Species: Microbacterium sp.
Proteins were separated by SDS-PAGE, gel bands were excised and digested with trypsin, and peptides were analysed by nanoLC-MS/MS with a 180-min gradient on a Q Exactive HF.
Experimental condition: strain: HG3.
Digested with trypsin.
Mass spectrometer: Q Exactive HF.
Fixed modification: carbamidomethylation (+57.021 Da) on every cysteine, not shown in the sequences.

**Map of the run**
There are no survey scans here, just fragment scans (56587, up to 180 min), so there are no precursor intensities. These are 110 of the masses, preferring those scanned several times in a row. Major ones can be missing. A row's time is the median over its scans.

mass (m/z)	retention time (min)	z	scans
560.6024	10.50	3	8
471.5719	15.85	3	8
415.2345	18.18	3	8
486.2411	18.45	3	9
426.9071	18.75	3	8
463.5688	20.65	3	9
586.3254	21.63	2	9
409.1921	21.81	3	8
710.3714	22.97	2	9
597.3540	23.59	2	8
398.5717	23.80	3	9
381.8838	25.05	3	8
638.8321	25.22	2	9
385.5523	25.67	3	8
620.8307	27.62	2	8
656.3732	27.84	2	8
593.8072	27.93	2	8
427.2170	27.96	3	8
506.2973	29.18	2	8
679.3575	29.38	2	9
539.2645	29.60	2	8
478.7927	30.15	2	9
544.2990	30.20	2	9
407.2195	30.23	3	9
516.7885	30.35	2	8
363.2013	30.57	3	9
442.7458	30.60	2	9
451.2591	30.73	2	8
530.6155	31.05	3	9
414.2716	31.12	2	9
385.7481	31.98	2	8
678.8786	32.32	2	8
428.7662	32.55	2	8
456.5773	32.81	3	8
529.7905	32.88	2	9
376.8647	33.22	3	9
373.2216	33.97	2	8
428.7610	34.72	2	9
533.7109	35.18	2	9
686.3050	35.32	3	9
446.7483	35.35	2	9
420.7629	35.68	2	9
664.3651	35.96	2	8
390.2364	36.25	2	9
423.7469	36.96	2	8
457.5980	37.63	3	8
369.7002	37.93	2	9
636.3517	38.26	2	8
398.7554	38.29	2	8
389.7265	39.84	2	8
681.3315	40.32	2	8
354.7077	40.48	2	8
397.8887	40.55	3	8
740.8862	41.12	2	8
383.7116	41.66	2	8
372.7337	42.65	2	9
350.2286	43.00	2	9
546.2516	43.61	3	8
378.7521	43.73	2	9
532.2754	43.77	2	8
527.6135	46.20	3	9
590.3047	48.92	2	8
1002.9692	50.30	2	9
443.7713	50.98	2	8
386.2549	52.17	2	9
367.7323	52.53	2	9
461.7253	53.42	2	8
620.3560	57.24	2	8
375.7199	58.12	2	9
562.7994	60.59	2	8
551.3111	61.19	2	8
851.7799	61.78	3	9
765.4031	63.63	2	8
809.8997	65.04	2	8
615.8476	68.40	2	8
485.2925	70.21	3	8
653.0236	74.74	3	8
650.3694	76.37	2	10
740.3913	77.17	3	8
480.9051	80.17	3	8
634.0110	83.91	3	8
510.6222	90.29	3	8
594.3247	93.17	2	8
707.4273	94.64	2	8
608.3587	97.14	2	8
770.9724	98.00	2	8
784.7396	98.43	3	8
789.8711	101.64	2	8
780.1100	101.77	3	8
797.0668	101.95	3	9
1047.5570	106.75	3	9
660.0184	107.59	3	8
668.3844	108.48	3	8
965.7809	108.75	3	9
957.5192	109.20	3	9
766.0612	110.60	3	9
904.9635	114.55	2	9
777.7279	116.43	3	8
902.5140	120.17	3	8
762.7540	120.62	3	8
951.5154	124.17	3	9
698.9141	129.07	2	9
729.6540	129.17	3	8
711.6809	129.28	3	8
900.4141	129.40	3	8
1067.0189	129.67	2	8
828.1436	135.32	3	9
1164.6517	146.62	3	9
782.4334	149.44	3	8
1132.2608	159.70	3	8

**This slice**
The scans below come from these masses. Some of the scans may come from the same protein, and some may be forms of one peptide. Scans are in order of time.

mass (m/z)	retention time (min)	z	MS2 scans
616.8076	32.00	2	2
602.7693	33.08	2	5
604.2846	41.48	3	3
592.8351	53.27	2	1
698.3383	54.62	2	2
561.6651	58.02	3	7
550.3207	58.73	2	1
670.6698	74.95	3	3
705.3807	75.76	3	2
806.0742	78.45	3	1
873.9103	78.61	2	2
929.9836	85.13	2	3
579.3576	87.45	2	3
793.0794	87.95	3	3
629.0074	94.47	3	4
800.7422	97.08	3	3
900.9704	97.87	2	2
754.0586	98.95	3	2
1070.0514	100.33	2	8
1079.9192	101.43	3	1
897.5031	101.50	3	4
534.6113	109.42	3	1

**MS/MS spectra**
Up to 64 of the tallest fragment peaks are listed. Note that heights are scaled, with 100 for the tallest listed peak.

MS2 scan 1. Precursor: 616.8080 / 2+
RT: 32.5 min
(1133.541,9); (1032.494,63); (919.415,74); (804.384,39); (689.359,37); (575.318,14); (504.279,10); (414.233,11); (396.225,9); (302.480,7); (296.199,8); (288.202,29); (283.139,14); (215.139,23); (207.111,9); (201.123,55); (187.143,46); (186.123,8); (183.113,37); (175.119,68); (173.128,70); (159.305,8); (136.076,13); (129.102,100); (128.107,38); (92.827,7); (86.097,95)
Proposed peptides:
#1 VTLDDNASEIR | 0.99
Protein: Succinate--CoA ligase [ADP-forming] subunit beta (sucC, A0AAD3X1V0, Microbacterium maritypicum)
Matched peaks: imm(L/I) at 86.097, a2 at 173.128, y1 at 175.119, b2-H2O at 183.113, internal TL-CO at 187.143, b2 at 201.123, internal TL at 215.139, y2 at 288.202, b3-H2O at 296.199, y4 at 504.279, y5 at 575.318, y6 at 689.359, y7 at 804.384, y8 at 919.415, y9 at 1032.494, y10 at 1133.541

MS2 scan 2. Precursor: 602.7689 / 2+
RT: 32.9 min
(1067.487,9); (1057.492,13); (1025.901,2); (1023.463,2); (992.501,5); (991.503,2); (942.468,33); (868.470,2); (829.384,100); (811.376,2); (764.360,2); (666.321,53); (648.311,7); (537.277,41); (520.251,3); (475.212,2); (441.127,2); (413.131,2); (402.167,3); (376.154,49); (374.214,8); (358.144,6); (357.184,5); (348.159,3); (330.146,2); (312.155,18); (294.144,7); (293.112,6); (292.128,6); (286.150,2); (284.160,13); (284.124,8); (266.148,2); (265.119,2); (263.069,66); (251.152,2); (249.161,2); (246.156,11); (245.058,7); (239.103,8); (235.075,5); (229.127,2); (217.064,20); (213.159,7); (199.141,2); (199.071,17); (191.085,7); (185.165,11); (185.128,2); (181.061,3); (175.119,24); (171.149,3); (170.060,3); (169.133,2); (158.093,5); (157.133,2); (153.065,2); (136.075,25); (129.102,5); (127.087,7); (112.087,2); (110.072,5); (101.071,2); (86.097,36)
Proposed peptides:
#1 M[+15.9949]DLYEYQAR | 0.99
Protein: Succinate--CoA ligase [ADP-forming] subunit beta (sucC, A0AAD3X1V0, Microbacterium maritypicum)
Matched peaks: imm(L/I) at 86.097, imm(Q) at 101.071, imm(R-NH3) at 112.087, imm(Y) at 136.075, y1-NH3 at 158.093, y1 at 175.119, b2-CH4SO at 199.071, y2-NH3 at 229.127, a2 at 235.075, b2-H2O at 245.058, y2 at 246.156, b2 at 263.069, internal YE-CO at 265.119, internal YQ at 292.128, internal YE at 293.112, b3-CH4SO at 312.155, a3 at 348.159, y3-NH3 at 357.184, b3-H2O at 358.144, y3 at 374.214, b3 at 376.154, y4-NH3 at 520.251, y4 at 537.277, y5-H2O at 648.311, y5 at 666.321, y6-H2O at 811.376, y6 at 829.384, y7 at 942.468, y8 at 1057.492

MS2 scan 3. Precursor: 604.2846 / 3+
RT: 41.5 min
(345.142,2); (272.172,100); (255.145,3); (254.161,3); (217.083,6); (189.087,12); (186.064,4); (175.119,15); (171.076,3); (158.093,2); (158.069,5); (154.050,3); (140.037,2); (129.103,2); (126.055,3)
Proposed peptides:
#1 SQAESCGVPAPAGQAGAPR | 0.60
#2 other | 0.40
Protein: tRNA-2-methylthio-N(6)-dimethylallyladenosine synthase (miaB, A0A147F244, Microbacterium testaceum), if the peptide is right
Matched peaks: y1-NH3 at 158.093, y1 at 175.119, internal ES-CO at 189.087, internal ES at 217.083, y2-H2O at 254.161, y2-NH3 at 255.145, y2 at 272.172

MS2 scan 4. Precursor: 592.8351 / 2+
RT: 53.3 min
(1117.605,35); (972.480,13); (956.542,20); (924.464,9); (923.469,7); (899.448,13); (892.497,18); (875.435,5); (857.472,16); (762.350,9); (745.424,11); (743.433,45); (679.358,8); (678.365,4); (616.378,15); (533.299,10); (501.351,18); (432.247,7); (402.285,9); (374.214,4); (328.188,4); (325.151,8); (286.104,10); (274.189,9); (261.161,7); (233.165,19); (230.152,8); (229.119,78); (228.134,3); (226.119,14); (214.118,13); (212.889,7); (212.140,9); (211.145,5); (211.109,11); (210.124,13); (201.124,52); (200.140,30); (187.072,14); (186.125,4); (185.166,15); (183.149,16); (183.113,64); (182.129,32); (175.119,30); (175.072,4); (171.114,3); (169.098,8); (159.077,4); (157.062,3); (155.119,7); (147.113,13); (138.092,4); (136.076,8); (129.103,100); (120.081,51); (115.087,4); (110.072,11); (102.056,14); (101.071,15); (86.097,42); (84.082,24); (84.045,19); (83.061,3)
Proposed peptides:
#1 VEVNPLTGIDK | 0.90
Protein: Succinate--CoA ligase [ADP-forming] subunit beta (sucC, A0AAD3X1V0, Microbacterium maritypicum)
Matched peaks: imm(E-H2O) at 84.045, imm(K-NH3) at 84.082, imm(L/I) at 86.097, imm(E) at 102.056, y1-H2O at 129.103, y1 at 147.113, a2 at 201.124, b2-H2O at 211.109, b2 at 229.119, b3 at 328.188, y4 at 432.247, y5 at 533.299, y7 at 743.433, y8 at 857.472, y9 at 956.542

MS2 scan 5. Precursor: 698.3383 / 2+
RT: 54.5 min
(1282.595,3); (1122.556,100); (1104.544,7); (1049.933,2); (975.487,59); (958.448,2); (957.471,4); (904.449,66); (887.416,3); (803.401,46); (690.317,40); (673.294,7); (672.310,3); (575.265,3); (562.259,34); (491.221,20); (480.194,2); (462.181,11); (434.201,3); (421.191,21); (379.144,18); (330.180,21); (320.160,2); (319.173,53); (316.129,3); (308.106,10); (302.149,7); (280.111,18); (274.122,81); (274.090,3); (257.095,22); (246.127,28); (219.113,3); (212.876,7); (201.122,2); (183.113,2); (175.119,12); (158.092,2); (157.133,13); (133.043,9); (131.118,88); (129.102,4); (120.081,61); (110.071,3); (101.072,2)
Proposed peptides:
#1 LCFATLQAGDGSR | 0.99
Protein: Lysine--tRNA ligase (lysS, A0ACD4B866, Microbacterium maritypicum)
Matched peaks: imm(Q) at 101.072, imm(F) at 120.081, imm(C(cam)) at 133.043, y1-NH3 at 158.092, y1 at 175.119, internal FA at 219.113, a2 at 246.127, b2 at 274.122, internal CF-CO at 280.111, y3-NH3 at 302.149, internal CF at 308.106, y3 at 319.173, internal FAT at 320.160, internal CFA at 379.144, b3 at 421.191, y4 at 434.201, internal CFAT at 480.194, y5 at 491.221, y6 at 562.259, b5-H2O at 575.265, y7-H2O at 672.310, y7-NH3 at 673.294, y7 at 690.317, y8 at 803.401, y9-NH3 at 887.416, y9 at 904.449, y10-H2O at 957.471, y10 at 975.487, y11-H2O at 1104.544, y11 at 1122.556, y12 at 1282.595

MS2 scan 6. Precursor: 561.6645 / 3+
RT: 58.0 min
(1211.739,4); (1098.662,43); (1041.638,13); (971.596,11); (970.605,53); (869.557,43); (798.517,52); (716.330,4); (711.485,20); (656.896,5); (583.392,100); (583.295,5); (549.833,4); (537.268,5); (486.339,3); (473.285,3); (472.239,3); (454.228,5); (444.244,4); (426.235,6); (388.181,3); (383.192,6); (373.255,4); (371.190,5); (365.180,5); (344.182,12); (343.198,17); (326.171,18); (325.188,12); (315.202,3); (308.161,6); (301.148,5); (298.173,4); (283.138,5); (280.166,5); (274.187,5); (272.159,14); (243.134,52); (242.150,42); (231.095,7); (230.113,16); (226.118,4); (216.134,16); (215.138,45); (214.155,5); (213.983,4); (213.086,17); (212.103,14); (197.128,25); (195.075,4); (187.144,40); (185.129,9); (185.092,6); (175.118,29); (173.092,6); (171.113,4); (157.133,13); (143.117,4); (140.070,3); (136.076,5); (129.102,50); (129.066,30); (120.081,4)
Proposed peptides:
#1 GALETLGATASKPLVVR | 0.99
Protein: Succinate--CoA ligase [ADP-forming] subunit beta (sucC, A0AAD3X1V0, Microbacterium maritypicum)
Matched peaks: b2 at 129.066, internal LG-CO at 143.117, internal AL-CO at 157.133, internal LG at 171.113, internal AT at 173.092, y1 at 175.118, internal AL at 185.129, internal TL-CO at 187.144, internal TL-H2O at 197.128, internal GAT-H2O at 212.103, internal ET-H2O at 213.086, a3 at 214.155, internal TL at 215.138, internal SK at 216.134, internal GAT at 230.113, internal ET at 231.095, b3 at 242.150, internal LE at 243.134, internal TLG at 272.159, y2 at 274.187, internal GATA at 301.148, internal LET-H2O at 326.171, a4 at 343.198, internal LET at 344.182, b4 at 371.190, y3 at 373.255, a5 at 444.244, b5-H2O at 454.228, b5 at 472.239, y4 at 486.339, y11++ at 549.833, y5 at 583.392, y13++ at 656.896, y6 at 711.485, y7 at 798.517, y8 at 869.557, y9 at 970.605, y10 at 1041.638, y11 at 1098.662, y12 at 1211.739

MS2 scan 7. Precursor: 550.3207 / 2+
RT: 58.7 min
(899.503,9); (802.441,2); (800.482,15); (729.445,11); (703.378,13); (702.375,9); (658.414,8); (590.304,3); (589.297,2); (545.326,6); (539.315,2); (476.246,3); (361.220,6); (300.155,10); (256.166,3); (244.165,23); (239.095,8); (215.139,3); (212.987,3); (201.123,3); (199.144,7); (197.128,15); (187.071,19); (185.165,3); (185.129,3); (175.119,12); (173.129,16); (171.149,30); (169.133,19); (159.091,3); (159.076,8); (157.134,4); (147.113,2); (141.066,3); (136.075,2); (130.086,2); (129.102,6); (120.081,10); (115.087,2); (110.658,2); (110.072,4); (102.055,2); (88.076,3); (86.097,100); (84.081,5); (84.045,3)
Proposed peptides:
#1 GEIAALTSLPK | 0.99
Matched peaks: imm(E-H2O) at 84.045, imm(K-NH3) at 84.081, imm(L/I) at 86.097, imm(E) at 102.055, y1-H2O at 129.102, y1-NH3 at 130.086, y1 at 147.113, internal IA-CO at 157.134, a2 at 159.076, internal SL-CO at 173.129, internal IA at 185.129, b2 at 187.071, internal LT-H2O at 197.128, internal SL at 201.123, internal LT at 215.139, y2 at 244.165, internal IAA at 256.166, b3 at 300.155, y5 at 545.326, y6 at 658.414, y7 at 729.445, y8 at 800.482

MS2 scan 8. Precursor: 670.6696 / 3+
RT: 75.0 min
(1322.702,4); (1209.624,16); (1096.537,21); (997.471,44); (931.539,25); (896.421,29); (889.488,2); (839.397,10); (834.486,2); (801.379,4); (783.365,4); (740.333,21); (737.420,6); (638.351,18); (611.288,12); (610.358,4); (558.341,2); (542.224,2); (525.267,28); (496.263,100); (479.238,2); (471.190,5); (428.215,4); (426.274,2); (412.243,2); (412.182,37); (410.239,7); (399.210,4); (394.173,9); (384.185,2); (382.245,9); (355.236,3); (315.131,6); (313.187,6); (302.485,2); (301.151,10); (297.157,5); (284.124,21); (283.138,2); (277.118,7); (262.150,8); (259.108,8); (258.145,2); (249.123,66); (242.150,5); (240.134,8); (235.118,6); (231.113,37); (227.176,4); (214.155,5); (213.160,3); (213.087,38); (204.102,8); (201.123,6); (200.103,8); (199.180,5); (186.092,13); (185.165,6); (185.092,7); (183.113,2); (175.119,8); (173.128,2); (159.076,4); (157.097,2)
Proposed peptides:
#1 EFPDAQILVTGVEDPHSR | 0.99
Matched peaks: internal GV at 157.097, internal TG at 159.076, internal VT-CO at 173.128, y1 at 175.119, internal VT-H2O at 183.113, internal PD-CO at 185.092, internal LV-CO at 185.165, internal IL-CO at 199.180, internal AQ at 200.103, internal VT at 201.123, internal PD at 213.087, internal LV at 213.160, internal QI-CO at 214.155, internal IL at 227.176, internal PH at 235.118, internal VTG-H2O at 240.134, internal QI at 242.150, a2 at 249.123, internal VTG at 258.145, b2-H2O at 259.108, y2 at 262.150, b2 at 277.118, internal PDA at 284.124, internal AQI at 313.187, internal DAQ at 315.131, internal QIL at 355.236, y3 at 399.210, internal PDAQ at 412.182, internal AQIL at 426.274, internal DAQI at 428.215, b4-H2O at 471.190, y4-NH3 at 479.238, y4 at 496.263, internal PDAQI at 525.267, b5-H2O at 542.224, y5 at 611.288, internal PDAQIL at 638.351, y6 at 740.333, b7-H2O at 783.365, b7 at 801.379, y7 at 839.397, y8 at 896.421, y9 at 997.471, y10 at 1096.537, y11 at 1209.624, y12 at 1322.702

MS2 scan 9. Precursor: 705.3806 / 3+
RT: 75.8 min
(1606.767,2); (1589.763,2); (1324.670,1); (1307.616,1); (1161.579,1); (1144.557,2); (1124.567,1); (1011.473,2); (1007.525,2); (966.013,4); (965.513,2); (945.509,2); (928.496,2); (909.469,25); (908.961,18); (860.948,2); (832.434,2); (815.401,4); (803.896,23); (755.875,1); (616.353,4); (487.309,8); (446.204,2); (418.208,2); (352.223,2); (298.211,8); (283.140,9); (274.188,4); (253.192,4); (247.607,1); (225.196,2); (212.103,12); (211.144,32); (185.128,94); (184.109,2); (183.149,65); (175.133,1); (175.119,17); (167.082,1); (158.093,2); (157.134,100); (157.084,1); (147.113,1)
Proposed peptides:
#1 AILPLPNAYSELSEEGRVR | 0.99
Protein: Lysine--tRNA ligase (lysS, A0ACD4B866, Microbacterium maritypicum)
Matched peaks: a2 at 157.134, y1-NH3 at 158.093, y1 at 175.119, internal LP-CO at 183.149, internal PN-CO at 184.109, b2 at 185.128, internal LP at 211.144, internal PN at 212.103, y2 at 274.188, internal PNA at 283.140, b3 at 298.211, internal PNAY at 446.204, y4 at 487.309, y5 at 616.353, y14++ at 803.896, y7-NH3 at 815.401, y7 at 832.434, y16++ at 908.961, y16++ 13C at 909.469, y8-NH3 at 928.496, y8 at 945.509, y17++ at 965.513, y10-NH3 at 1144.557, y10 at 1161.579, y11-NH3 at 1307.616, y11 at 1324.670, y14-NH3 at 1589.763, y14 at 1606.767

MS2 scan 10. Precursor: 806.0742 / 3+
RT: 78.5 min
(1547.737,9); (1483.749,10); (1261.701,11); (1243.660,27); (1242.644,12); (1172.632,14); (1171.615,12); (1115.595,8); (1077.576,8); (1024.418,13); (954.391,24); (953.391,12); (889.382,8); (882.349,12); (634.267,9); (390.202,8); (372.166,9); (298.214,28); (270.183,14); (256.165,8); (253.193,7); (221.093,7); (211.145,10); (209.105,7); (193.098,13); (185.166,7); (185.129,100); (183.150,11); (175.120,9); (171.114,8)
Proposed peptides:
#1 AILAEYAHPLVTLAATM[+15.9949]DEGADK | 0.90
Protein: Succinate--CoA ligase [ADP-forming] subunit beta (sucC, A0AAD3X1V0, Microbacterium maritypicum)
Matched peaks: internal PL-CO at 183.150, b2 at 185.129, internal AH at 209.105, internal PL at 211.145, internal LAA at 256.165, b3 at 298.214, internal YAH at 372.166, y4 at 390.202, y6 at 634.267, y8 at 882.349, y9 at 953.391, y10 at 1024.418, b12-H2O at 1261.701, y15 at 1547.737

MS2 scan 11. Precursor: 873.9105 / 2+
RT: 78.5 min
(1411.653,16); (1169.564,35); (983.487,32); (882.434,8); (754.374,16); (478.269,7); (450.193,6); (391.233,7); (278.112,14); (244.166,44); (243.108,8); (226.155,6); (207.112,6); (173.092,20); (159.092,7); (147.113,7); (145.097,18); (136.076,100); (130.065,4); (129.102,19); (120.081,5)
Proposed peptides:
#1 TAYNQWTQFESFPK | 0.99
Matched peaks: imm(F) at 120.081, y1-H2O at 129.102, imm(Y) at 136.076, a2 at 145.097, y1 at 147.113, imm(W) at 159.092, b2 at 173.092, y2-H2O at 226.155, internal NQ at 243.108, y2 at 244.166, internal YN at 278.112, y3 at 391.233, b4 at 450.193, y4 at 478.269, y6 at 754.374, y7 at 882.434, y8 at 983.487, y9 at 1169.564, y11 at 1411.653

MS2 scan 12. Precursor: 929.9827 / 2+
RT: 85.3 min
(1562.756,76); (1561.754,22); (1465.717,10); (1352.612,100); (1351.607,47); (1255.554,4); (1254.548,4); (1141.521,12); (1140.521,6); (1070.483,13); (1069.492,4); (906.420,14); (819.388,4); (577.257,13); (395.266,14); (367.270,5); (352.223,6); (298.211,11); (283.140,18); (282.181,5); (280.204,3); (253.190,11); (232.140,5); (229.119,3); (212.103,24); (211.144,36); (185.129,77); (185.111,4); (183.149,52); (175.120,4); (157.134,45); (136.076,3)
Relative to scan 9, this peptide measures about 255.17 Da lighter. Shared peaks include that scan's b2, b3 and y1. Shifted by that mass: that scan's y4 to 232.140 (y2 here), y7 to 577.257 (y5 here), y10 to 906.420 (y8 here), y11 to 1069.492 (y9 here), y14 to 1351.607 (y12 here).
Proposed peptides:
#1 AILPLPNAYSELSEEGR | 0.99
Protein: Lysine--tRNA ligase (lysS, A0ACD4B866, Microbacterium maritypicum)
Matched peaks: imm(Y) at 136.076, a2 at 157.134, y1 at 175.120, internal LP-CO at 183.149, b2 at 185.129, internal LP at 211.144, internal PN at 212.103, y2 at 232.140, b3-H2O at 280.204, internal PNA at 283.140, b3 at 298.211, a4 at 367.270, b4 at 395.266, y5 at 577.257, y7 at 819.388, y8 at 906.420, y9 at 1069.492, y10 at 1140.521, y11 at 1254.548, y11 13C at 1255.554, y12 at 1351.607, y14 at 1561.754

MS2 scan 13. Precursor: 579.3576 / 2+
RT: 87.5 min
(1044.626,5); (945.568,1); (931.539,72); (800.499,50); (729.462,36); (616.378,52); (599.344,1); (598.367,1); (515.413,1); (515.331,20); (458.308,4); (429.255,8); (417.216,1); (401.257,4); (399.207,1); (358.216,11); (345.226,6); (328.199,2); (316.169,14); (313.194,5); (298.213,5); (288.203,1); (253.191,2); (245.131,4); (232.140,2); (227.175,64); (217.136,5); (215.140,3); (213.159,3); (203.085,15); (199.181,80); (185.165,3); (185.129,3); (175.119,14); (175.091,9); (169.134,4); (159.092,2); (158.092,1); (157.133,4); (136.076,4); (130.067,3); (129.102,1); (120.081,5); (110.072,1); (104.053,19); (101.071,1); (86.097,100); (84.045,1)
Proposed peptides:
#1 LLMAITGLGIR | 0.50
#2 LIMAITGLGIR | 0.50
The sequence fits with Ile and with Leu.
Protein: Lysine--tRNA ligase (lysS, A0ACD4B866, Microbacterium maritypicum)
Matched peaks (best match): imm(L/I) at 86.097, imm(M) at 104.053, internal AI-CO at 157.133, y1-NH3 at 158.092, internal MA-CO at 175.091, y1 at 175.119, internal AI at 185.129, a2 at 199.181, internal MA at 203.085, internal IT at 215.140, internal LM-CO at 217.136, b2 at 227.175, internal LM at 245.131, y2 at 288.203, internal LMA at 316.169, y3-NH3 at 328.199, y3 at 345.226, b3 at 358.216, a4 at 401.257, internal MAIT at 417.216, b4 at 429.255, y4 at 458.308, y5 at 515.331, y6-H2O at 598.367, y6 at 616.378, y7 at 729.462, y8 at 800.499, y9 at 931.539, y10 at 1044.626

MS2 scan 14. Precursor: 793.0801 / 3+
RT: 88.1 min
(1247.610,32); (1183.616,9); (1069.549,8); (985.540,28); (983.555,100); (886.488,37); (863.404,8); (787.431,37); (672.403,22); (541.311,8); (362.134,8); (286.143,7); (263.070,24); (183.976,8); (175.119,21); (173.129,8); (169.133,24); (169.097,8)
Proposed peptides:
#1 GDLVRPTFVM[+15.9949]DFPVDTSPLVR | 0.90
Protein: Lysine--tRNA ligase (lysS, A0ACD4B866, Microbacterium maritypicum)
Matched peaks: y1 at 175.119, internal M[+15.9949]D at 263.070, b3 at 286.143, b5 at 541.311, y6 at 672.403, y7 at 787.431, b8 at 886.488, y9 at 983.555, b9 at 985.540, b11-CH4SO at 1183.616, b11 at 1247.610

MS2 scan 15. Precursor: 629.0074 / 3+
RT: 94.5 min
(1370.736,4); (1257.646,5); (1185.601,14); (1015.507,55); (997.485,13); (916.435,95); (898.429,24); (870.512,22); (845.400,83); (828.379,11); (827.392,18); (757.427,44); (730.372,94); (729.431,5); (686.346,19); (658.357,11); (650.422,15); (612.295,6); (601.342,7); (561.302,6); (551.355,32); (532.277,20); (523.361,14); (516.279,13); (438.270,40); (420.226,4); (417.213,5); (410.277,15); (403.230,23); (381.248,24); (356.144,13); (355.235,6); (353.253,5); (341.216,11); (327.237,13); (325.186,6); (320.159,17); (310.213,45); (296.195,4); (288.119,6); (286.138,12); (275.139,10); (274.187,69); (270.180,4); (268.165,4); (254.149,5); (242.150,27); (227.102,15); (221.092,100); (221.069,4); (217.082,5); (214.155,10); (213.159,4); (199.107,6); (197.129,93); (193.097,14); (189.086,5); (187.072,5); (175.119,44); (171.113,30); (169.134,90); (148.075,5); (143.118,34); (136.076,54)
Proposed peptides:
#1 YGVPVLAGIVADTPEEVR | 0.99
Protein: Succinate--CoA ligase [ADP-forming] subunit beta (sucC, A0AAD3X1V0, Microbacterium maritypicum)
Matched peaks: imm(Y) at 136.076, internal GI-CO at 143.118, internal VP-CO at 169.134, internal GI at 171.113, y1 at 175.119, internal AD at 187.072, internal DT-CO at 189.086, a2 at 193.097, internal VP at 197.129, internal TP at 199.107, internal VL at 213.159, internal DT at 217.082, b2 at 221.092, internal PE at 227.102, internal LAG at 242.150, internal GVP at 254.149, internal GIV at 270.180, y2 at 274.187, internal VAD at 286.138, internal ADT at 288.119, internal VPV at 296.195, internal PVL at 310.213, b3 at 320.159, internal VLAG at 341.216, internal LAGI at 355.235, internal PEE at 356.144, internal PVLA at 381.248, y3 at 403.230, b4 at 417.213, internal PVLAG at 438.270, b5 at 516.279, y4 at 532.277, internal PVLAGI at 551.355, y5-NH3 at 612.295, a8 at 729.431, y6 at 730.372, b8 at 757.427, y7-H2O at 827.392, y7-NH3 at 828.379, y7 at 845.400, b9 at 870.512, y8-H2O at 898.429, y8 at 916.435, y9-H2O at 997.485, y9 at 1015.507, y11 at 1185.601

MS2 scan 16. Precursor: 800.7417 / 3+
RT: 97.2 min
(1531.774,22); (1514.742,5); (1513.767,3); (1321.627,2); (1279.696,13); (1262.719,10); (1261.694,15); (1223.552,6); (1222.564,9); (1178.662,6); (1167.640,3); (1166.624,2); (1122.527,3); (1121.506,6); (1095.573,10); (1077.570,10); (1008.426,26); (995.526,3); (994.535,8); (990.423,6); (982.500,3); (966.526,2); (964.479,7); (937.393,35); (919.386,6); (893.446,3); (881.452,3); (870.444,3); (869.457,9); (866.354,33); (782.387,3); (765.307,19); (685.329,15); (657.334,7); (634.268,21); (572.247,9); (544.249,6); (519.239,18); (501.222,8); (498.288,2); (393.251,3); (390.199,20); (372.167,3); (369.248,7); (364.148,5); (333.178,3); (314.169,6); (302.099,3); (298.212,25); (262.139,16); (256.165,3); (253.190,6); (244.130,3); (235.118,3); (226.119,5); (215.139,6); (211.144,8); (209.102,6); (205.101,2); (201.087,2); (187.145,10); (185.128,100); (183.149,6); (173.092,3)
Relative to scan 10, this peptide measures about 16.00 Da lighter. Recurring here: that scan's b2, b3, y4 and y6. Shifted by that mass: that scan's y8 to 866.354, y9 to 937.393, y10 to 1008.426.
Proposed peptides:
#1 AILAEYAHPLVTLAATMDEGADK | 0.99
Protein: Succinate--CoA ligase [ADP-forming] subunit beta (sucC, A0AAD3X1V0, Microbacterium maritypicum)
Matched peaks: internal AT at 173.092, internal PL-CO at 183.149, b2 at 185.128, internal TL-CO at 187.145, internal AE at 201.087, internal AH at 209.102, internal PL at 211.144, internal TL at 215.139, internal HP at 235.118, y2-H2O at 244.130, internal LAA at 256.165, y2 at 262.139, b3 at 298.212, internal DEG at 302.099, internal LAE at 314.169, y3 at 333.178, internal AEY at 364.148, b4 at 369.248, internal YAH at 372.167, y4 at 390.199, b5 at 498.288, y5-H2O at 501.222, y5 at 519.239, y6 at 634.268, y7 at 765.307, y8 at 866.354, b8 at 869.457, y17++ at 870.444, y9-H2O at 919.386, y9 at 937.393, y10-H2O at 990.423, y10 at 1008.426, y11 at 1121.506, b11 at 1178.662, y12 at 1222.564, b12-H2O at 1261.694, b12 at 1279.696, y13 at 1321.627, y15-H2O at 1513.767, y15-NH3 at 1514.742, y15 at 1531.774

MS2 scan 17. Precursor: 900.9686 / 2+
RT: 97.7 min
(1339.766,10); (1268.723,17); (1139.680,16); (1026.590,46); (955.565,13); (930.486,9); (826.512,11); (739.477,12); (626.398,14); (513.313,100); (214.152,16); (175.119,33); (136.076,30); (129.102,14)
Proposed peptides:
#1 SADSTAELAESLIPQIR | 0.99
Protein: DUF4245 domain-containing protein (NMQ05_12095, A0ACD4B2U9, Microbacterium maritypicum)
Matched peaks: y1 at 175.119, y4 at 513.313, y5 at 626.398, y6 at 739.477, y7 at 826.512, y8 at 955.565, y9 at 1026.590, y10 at 1139.680, y11 at 1268.723, y12 at 1339.766

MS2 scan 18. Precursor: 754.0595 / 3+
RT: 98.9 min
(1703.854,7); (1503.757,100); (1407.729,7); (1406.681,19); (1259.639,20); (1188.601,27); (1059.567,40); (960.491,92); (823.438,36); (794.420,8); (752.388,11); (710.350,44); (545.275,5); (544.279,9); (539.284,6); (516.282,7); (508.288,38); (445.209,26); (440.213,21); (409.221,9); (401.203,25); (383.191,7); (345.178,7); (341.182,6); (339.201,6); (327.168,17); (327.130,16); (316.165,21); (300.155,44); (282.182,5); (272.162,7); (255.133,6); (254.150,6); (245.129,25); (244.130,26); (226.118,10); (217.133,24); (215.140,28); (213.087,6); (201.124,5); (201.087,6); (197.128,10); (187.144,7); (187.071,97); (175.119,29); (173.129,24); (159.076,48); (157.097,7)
Proposed peptides:
#1 DALTGVSLPFAEVHISDVYAR | 0.99
Protein: Type II 3-dehydroquinate dehydratase (aroQ, A0ACD4BAY3, Microbacterium maritypicum)
Matched peaks: internal GV at 157.097, a2 at 159.076, internal SL-CO at 173.129, y1 at 175.119, b2 at 187.071, internal LT-CO at 187.144, internal LT-H2O at 197.128, internal AE at 201.087, internal SL at 201.124, internal LT at 215.140, internal PF-CO at 217.133, internal GVS-H2O at 226.118, internal GVS at 244.130, internal PF at 245.129, a3 at 272.162, b3 at 300.155, internal PFA at 316.165, internal TGVS at 345.178, b4-H2O at 383.191, b4 at 401.203, y3 at 409.221, b5-H2O at 440.213, internal PFAE at 445.209, y4 at 508.288, b6-H2O at 539.284, internal PFAEV at 544.279, y6 at 710.350, y13++ at 752.388, y7 at 823.438, y8 at 960.491, y9 at 1059.567, y10 at 1188.601, y11 at 1259.639, y13 at 1503.757

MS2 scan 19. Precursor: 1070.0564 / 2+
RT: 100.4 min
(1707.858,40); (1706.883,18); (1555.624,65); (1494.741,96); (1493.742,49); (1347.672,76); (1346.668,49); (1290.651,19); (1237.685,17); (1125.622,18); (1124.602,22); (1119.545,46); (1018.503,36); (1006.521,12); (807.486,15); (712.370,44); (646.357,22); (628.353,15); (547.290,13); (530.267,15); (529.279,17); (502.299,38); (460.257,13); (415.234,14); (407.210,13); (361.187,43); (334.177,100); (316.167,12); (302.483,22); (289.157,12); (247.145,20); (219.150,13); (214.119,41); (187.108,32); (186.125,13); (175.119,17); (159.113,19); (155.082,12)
Proposed peptides:
#1 SVFVNVFGGITACDAVANGIK | 0.90
Protein: Succinate--CoA ligase [ADP-forming] subunit beta (sucC, A0AAD3X1V0, Microbacterium maritypicum)
Matched peaks: a2 at 159.113, internal VN-CO at 186.125, b2 at 187.108, internal VN at 214.119, internal VF-CO at 219.150, internal VF at 247.145, b3-H2O at 316.167, b3 at 334.177, internal FVN at 361.187, b4-H2O at 415.234, internal VFVN at 460.257, y5 at 502.299, b5-H2O at 529.279, b5-NH3 at 530.267, b5 at 547.290, b6-H2O at 628.353, b6 at 646.357, y10 at 1018.503, y11 at 1119.545, y14 at 1346.668, y14 13C at 1347.672, y15 at 1493.742

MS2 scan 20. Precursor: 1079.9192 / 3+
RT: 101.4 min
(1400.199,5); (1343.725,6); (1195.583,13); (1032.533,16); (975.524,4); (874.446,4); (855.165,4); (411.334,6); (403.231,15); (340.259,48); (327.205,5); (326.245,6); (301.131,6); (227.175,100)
Proposed peptides:
#1 ILLVNGPNLNLLGTREPEVYGTATLADVER | 0.45
#2 ILLVNGPNLNLLGSREPEIYGTATLADVER | 0.45
More than one peptide fits the precursor and some of the fragments.
Protein: Type II 3-dehydroquinate dehydratase (aroQ, A0ACD4BAY3, Microbacterium maritypicum), if the peptide is right
Matched peaks (best match): b2 at 227.175, internal LLV at 326.245, internal LVN at 327.205, b3 at 340.259, y3 at 403.231, y8 at 874.446, y9 at 975.524, y10 at 1032.533, y11 at 1195.583, y26++ at 1400.199

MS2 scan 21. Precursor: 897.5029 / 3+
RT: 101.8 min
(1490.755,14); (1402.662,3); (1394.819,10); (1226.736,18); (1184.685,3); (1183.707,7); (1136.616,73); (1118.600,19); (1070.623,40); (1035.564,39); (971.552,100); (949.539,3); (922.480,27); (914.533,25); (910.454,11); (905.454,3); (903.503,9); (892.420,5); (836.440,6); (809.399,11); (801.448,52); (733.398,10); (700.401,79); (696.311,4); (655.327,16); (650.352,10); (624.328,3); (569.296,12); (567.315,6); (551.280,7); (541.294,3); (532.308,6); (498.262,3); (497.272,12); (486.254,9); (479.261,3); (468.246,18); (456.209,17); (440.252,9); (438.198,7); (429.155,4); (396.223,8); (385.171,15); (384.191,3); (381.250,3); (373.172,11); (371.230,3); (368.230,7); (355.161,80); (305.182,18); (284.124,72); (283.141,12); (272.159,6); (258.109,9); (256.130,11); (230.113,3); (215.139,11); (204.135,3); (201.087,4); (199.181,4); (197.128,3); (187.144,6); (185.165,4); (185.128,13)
Proposed peptides: unknown

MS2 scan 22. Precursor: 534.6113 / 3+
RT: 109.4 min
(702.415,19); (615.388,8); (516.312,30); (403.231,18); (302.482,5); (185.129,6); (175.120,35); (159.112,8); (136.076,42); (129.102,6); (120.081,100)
Proposed peptides:
#1 IAEEFYFSVLLDR | 0.99
Protein: Succinate--CoA ligase [ADP-forming] subunit beta (sucC, A0AAD3X1V0, Microbacterium maritypicum)
Matched peaks: imm(F) at 120.081, imm(Y) at 136.076, y1 at 175.120, b2 at 185.129, y3 at 403.231, y4 at 516.312, y5 at 615.388, y6 at 702.415

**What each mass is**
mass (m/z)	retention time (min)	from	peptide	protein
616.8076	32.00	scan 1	VTLDDNASEIR	sucC
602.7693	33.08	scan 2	M[+15.9949]DLYEYQAR	sucC
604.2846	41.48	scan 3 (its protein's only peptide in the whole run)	SQAESCGVPAPAGQAGAPR (uncertain)	miaB, if the peptide is right (rests on one peptide)
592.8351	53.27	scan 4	VEVNPLTGIDK	sucC
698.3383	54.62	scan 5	LCFATLQAGDGSR	lysS
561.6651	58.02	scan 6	GALETLGATASKPLVVR	sucC
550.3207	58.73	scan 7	GEIAALTSLPK	-
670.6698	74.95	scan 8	EFPDAQILVTGVEDPHSR	-
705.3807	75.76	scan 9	AILPLPNAYSELSEEGRVR	lysS
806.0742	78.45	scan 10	AILAEYAHPLVTLAATM[+15.9949]DEGADK	sucC
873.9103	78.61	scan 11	TAYNQWTQFESFPK	-
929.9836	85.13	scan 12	AILPLPNAYSELSEEGR	lysS
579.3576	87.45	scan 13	LLMAITGLGIR (I or L uncertain)	lysS
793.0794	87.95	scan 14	GDLVRPTFVM[+15.9949]DFPVDTSPLVR	lysS
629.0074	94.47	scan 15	YGVPVLAGIVADTPEEVR	sucC
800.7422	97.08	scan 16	AILAEYAHPLVTLAATMDEGADK	sucC
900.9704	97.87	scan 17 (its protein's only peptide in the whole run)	SADSTAELAESLIPQIR	DUF4245 domain-containing protein (A0ACD4B2U9) (rests on one peptide)
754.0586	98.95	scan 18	DALTGVSLPFAEVHISDVYAR	aroQ
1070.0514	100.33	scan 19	SVFVNVFGGITACDAVANGIK	sucC
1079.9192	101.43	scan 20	ILLVNGPNLNLLGTREPEVYGTATLADVER (only a guess)	aroQ, if the peptide is right
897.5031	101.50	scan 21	not assigned	-
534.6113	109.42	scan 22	IAEEFYFSVLLDR	sucC

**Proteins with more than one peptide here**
- Scans 1, 2, 4, 6, 10, 15, 16, 19 and 22: 8 peptides of Succinate--CoA ligase [ADP-forming] subunit beta (sucC, A0AAD3X1V0, Microbacterium maritypicum). These scans cover residues 1-9, 15-32, 96-108, 139-149, 208-218, 311-348 and 359-381 of its 388 residues.
- Scans 5, 9, 12, 13 and 14: 5 peptides of Lysine--tRNA ligase (lysS, A0ACD4B866, Microbacterium maritypicum). These scans cover residues 92-104, 159-177, 391-411 and 491-501 of its 510 residues.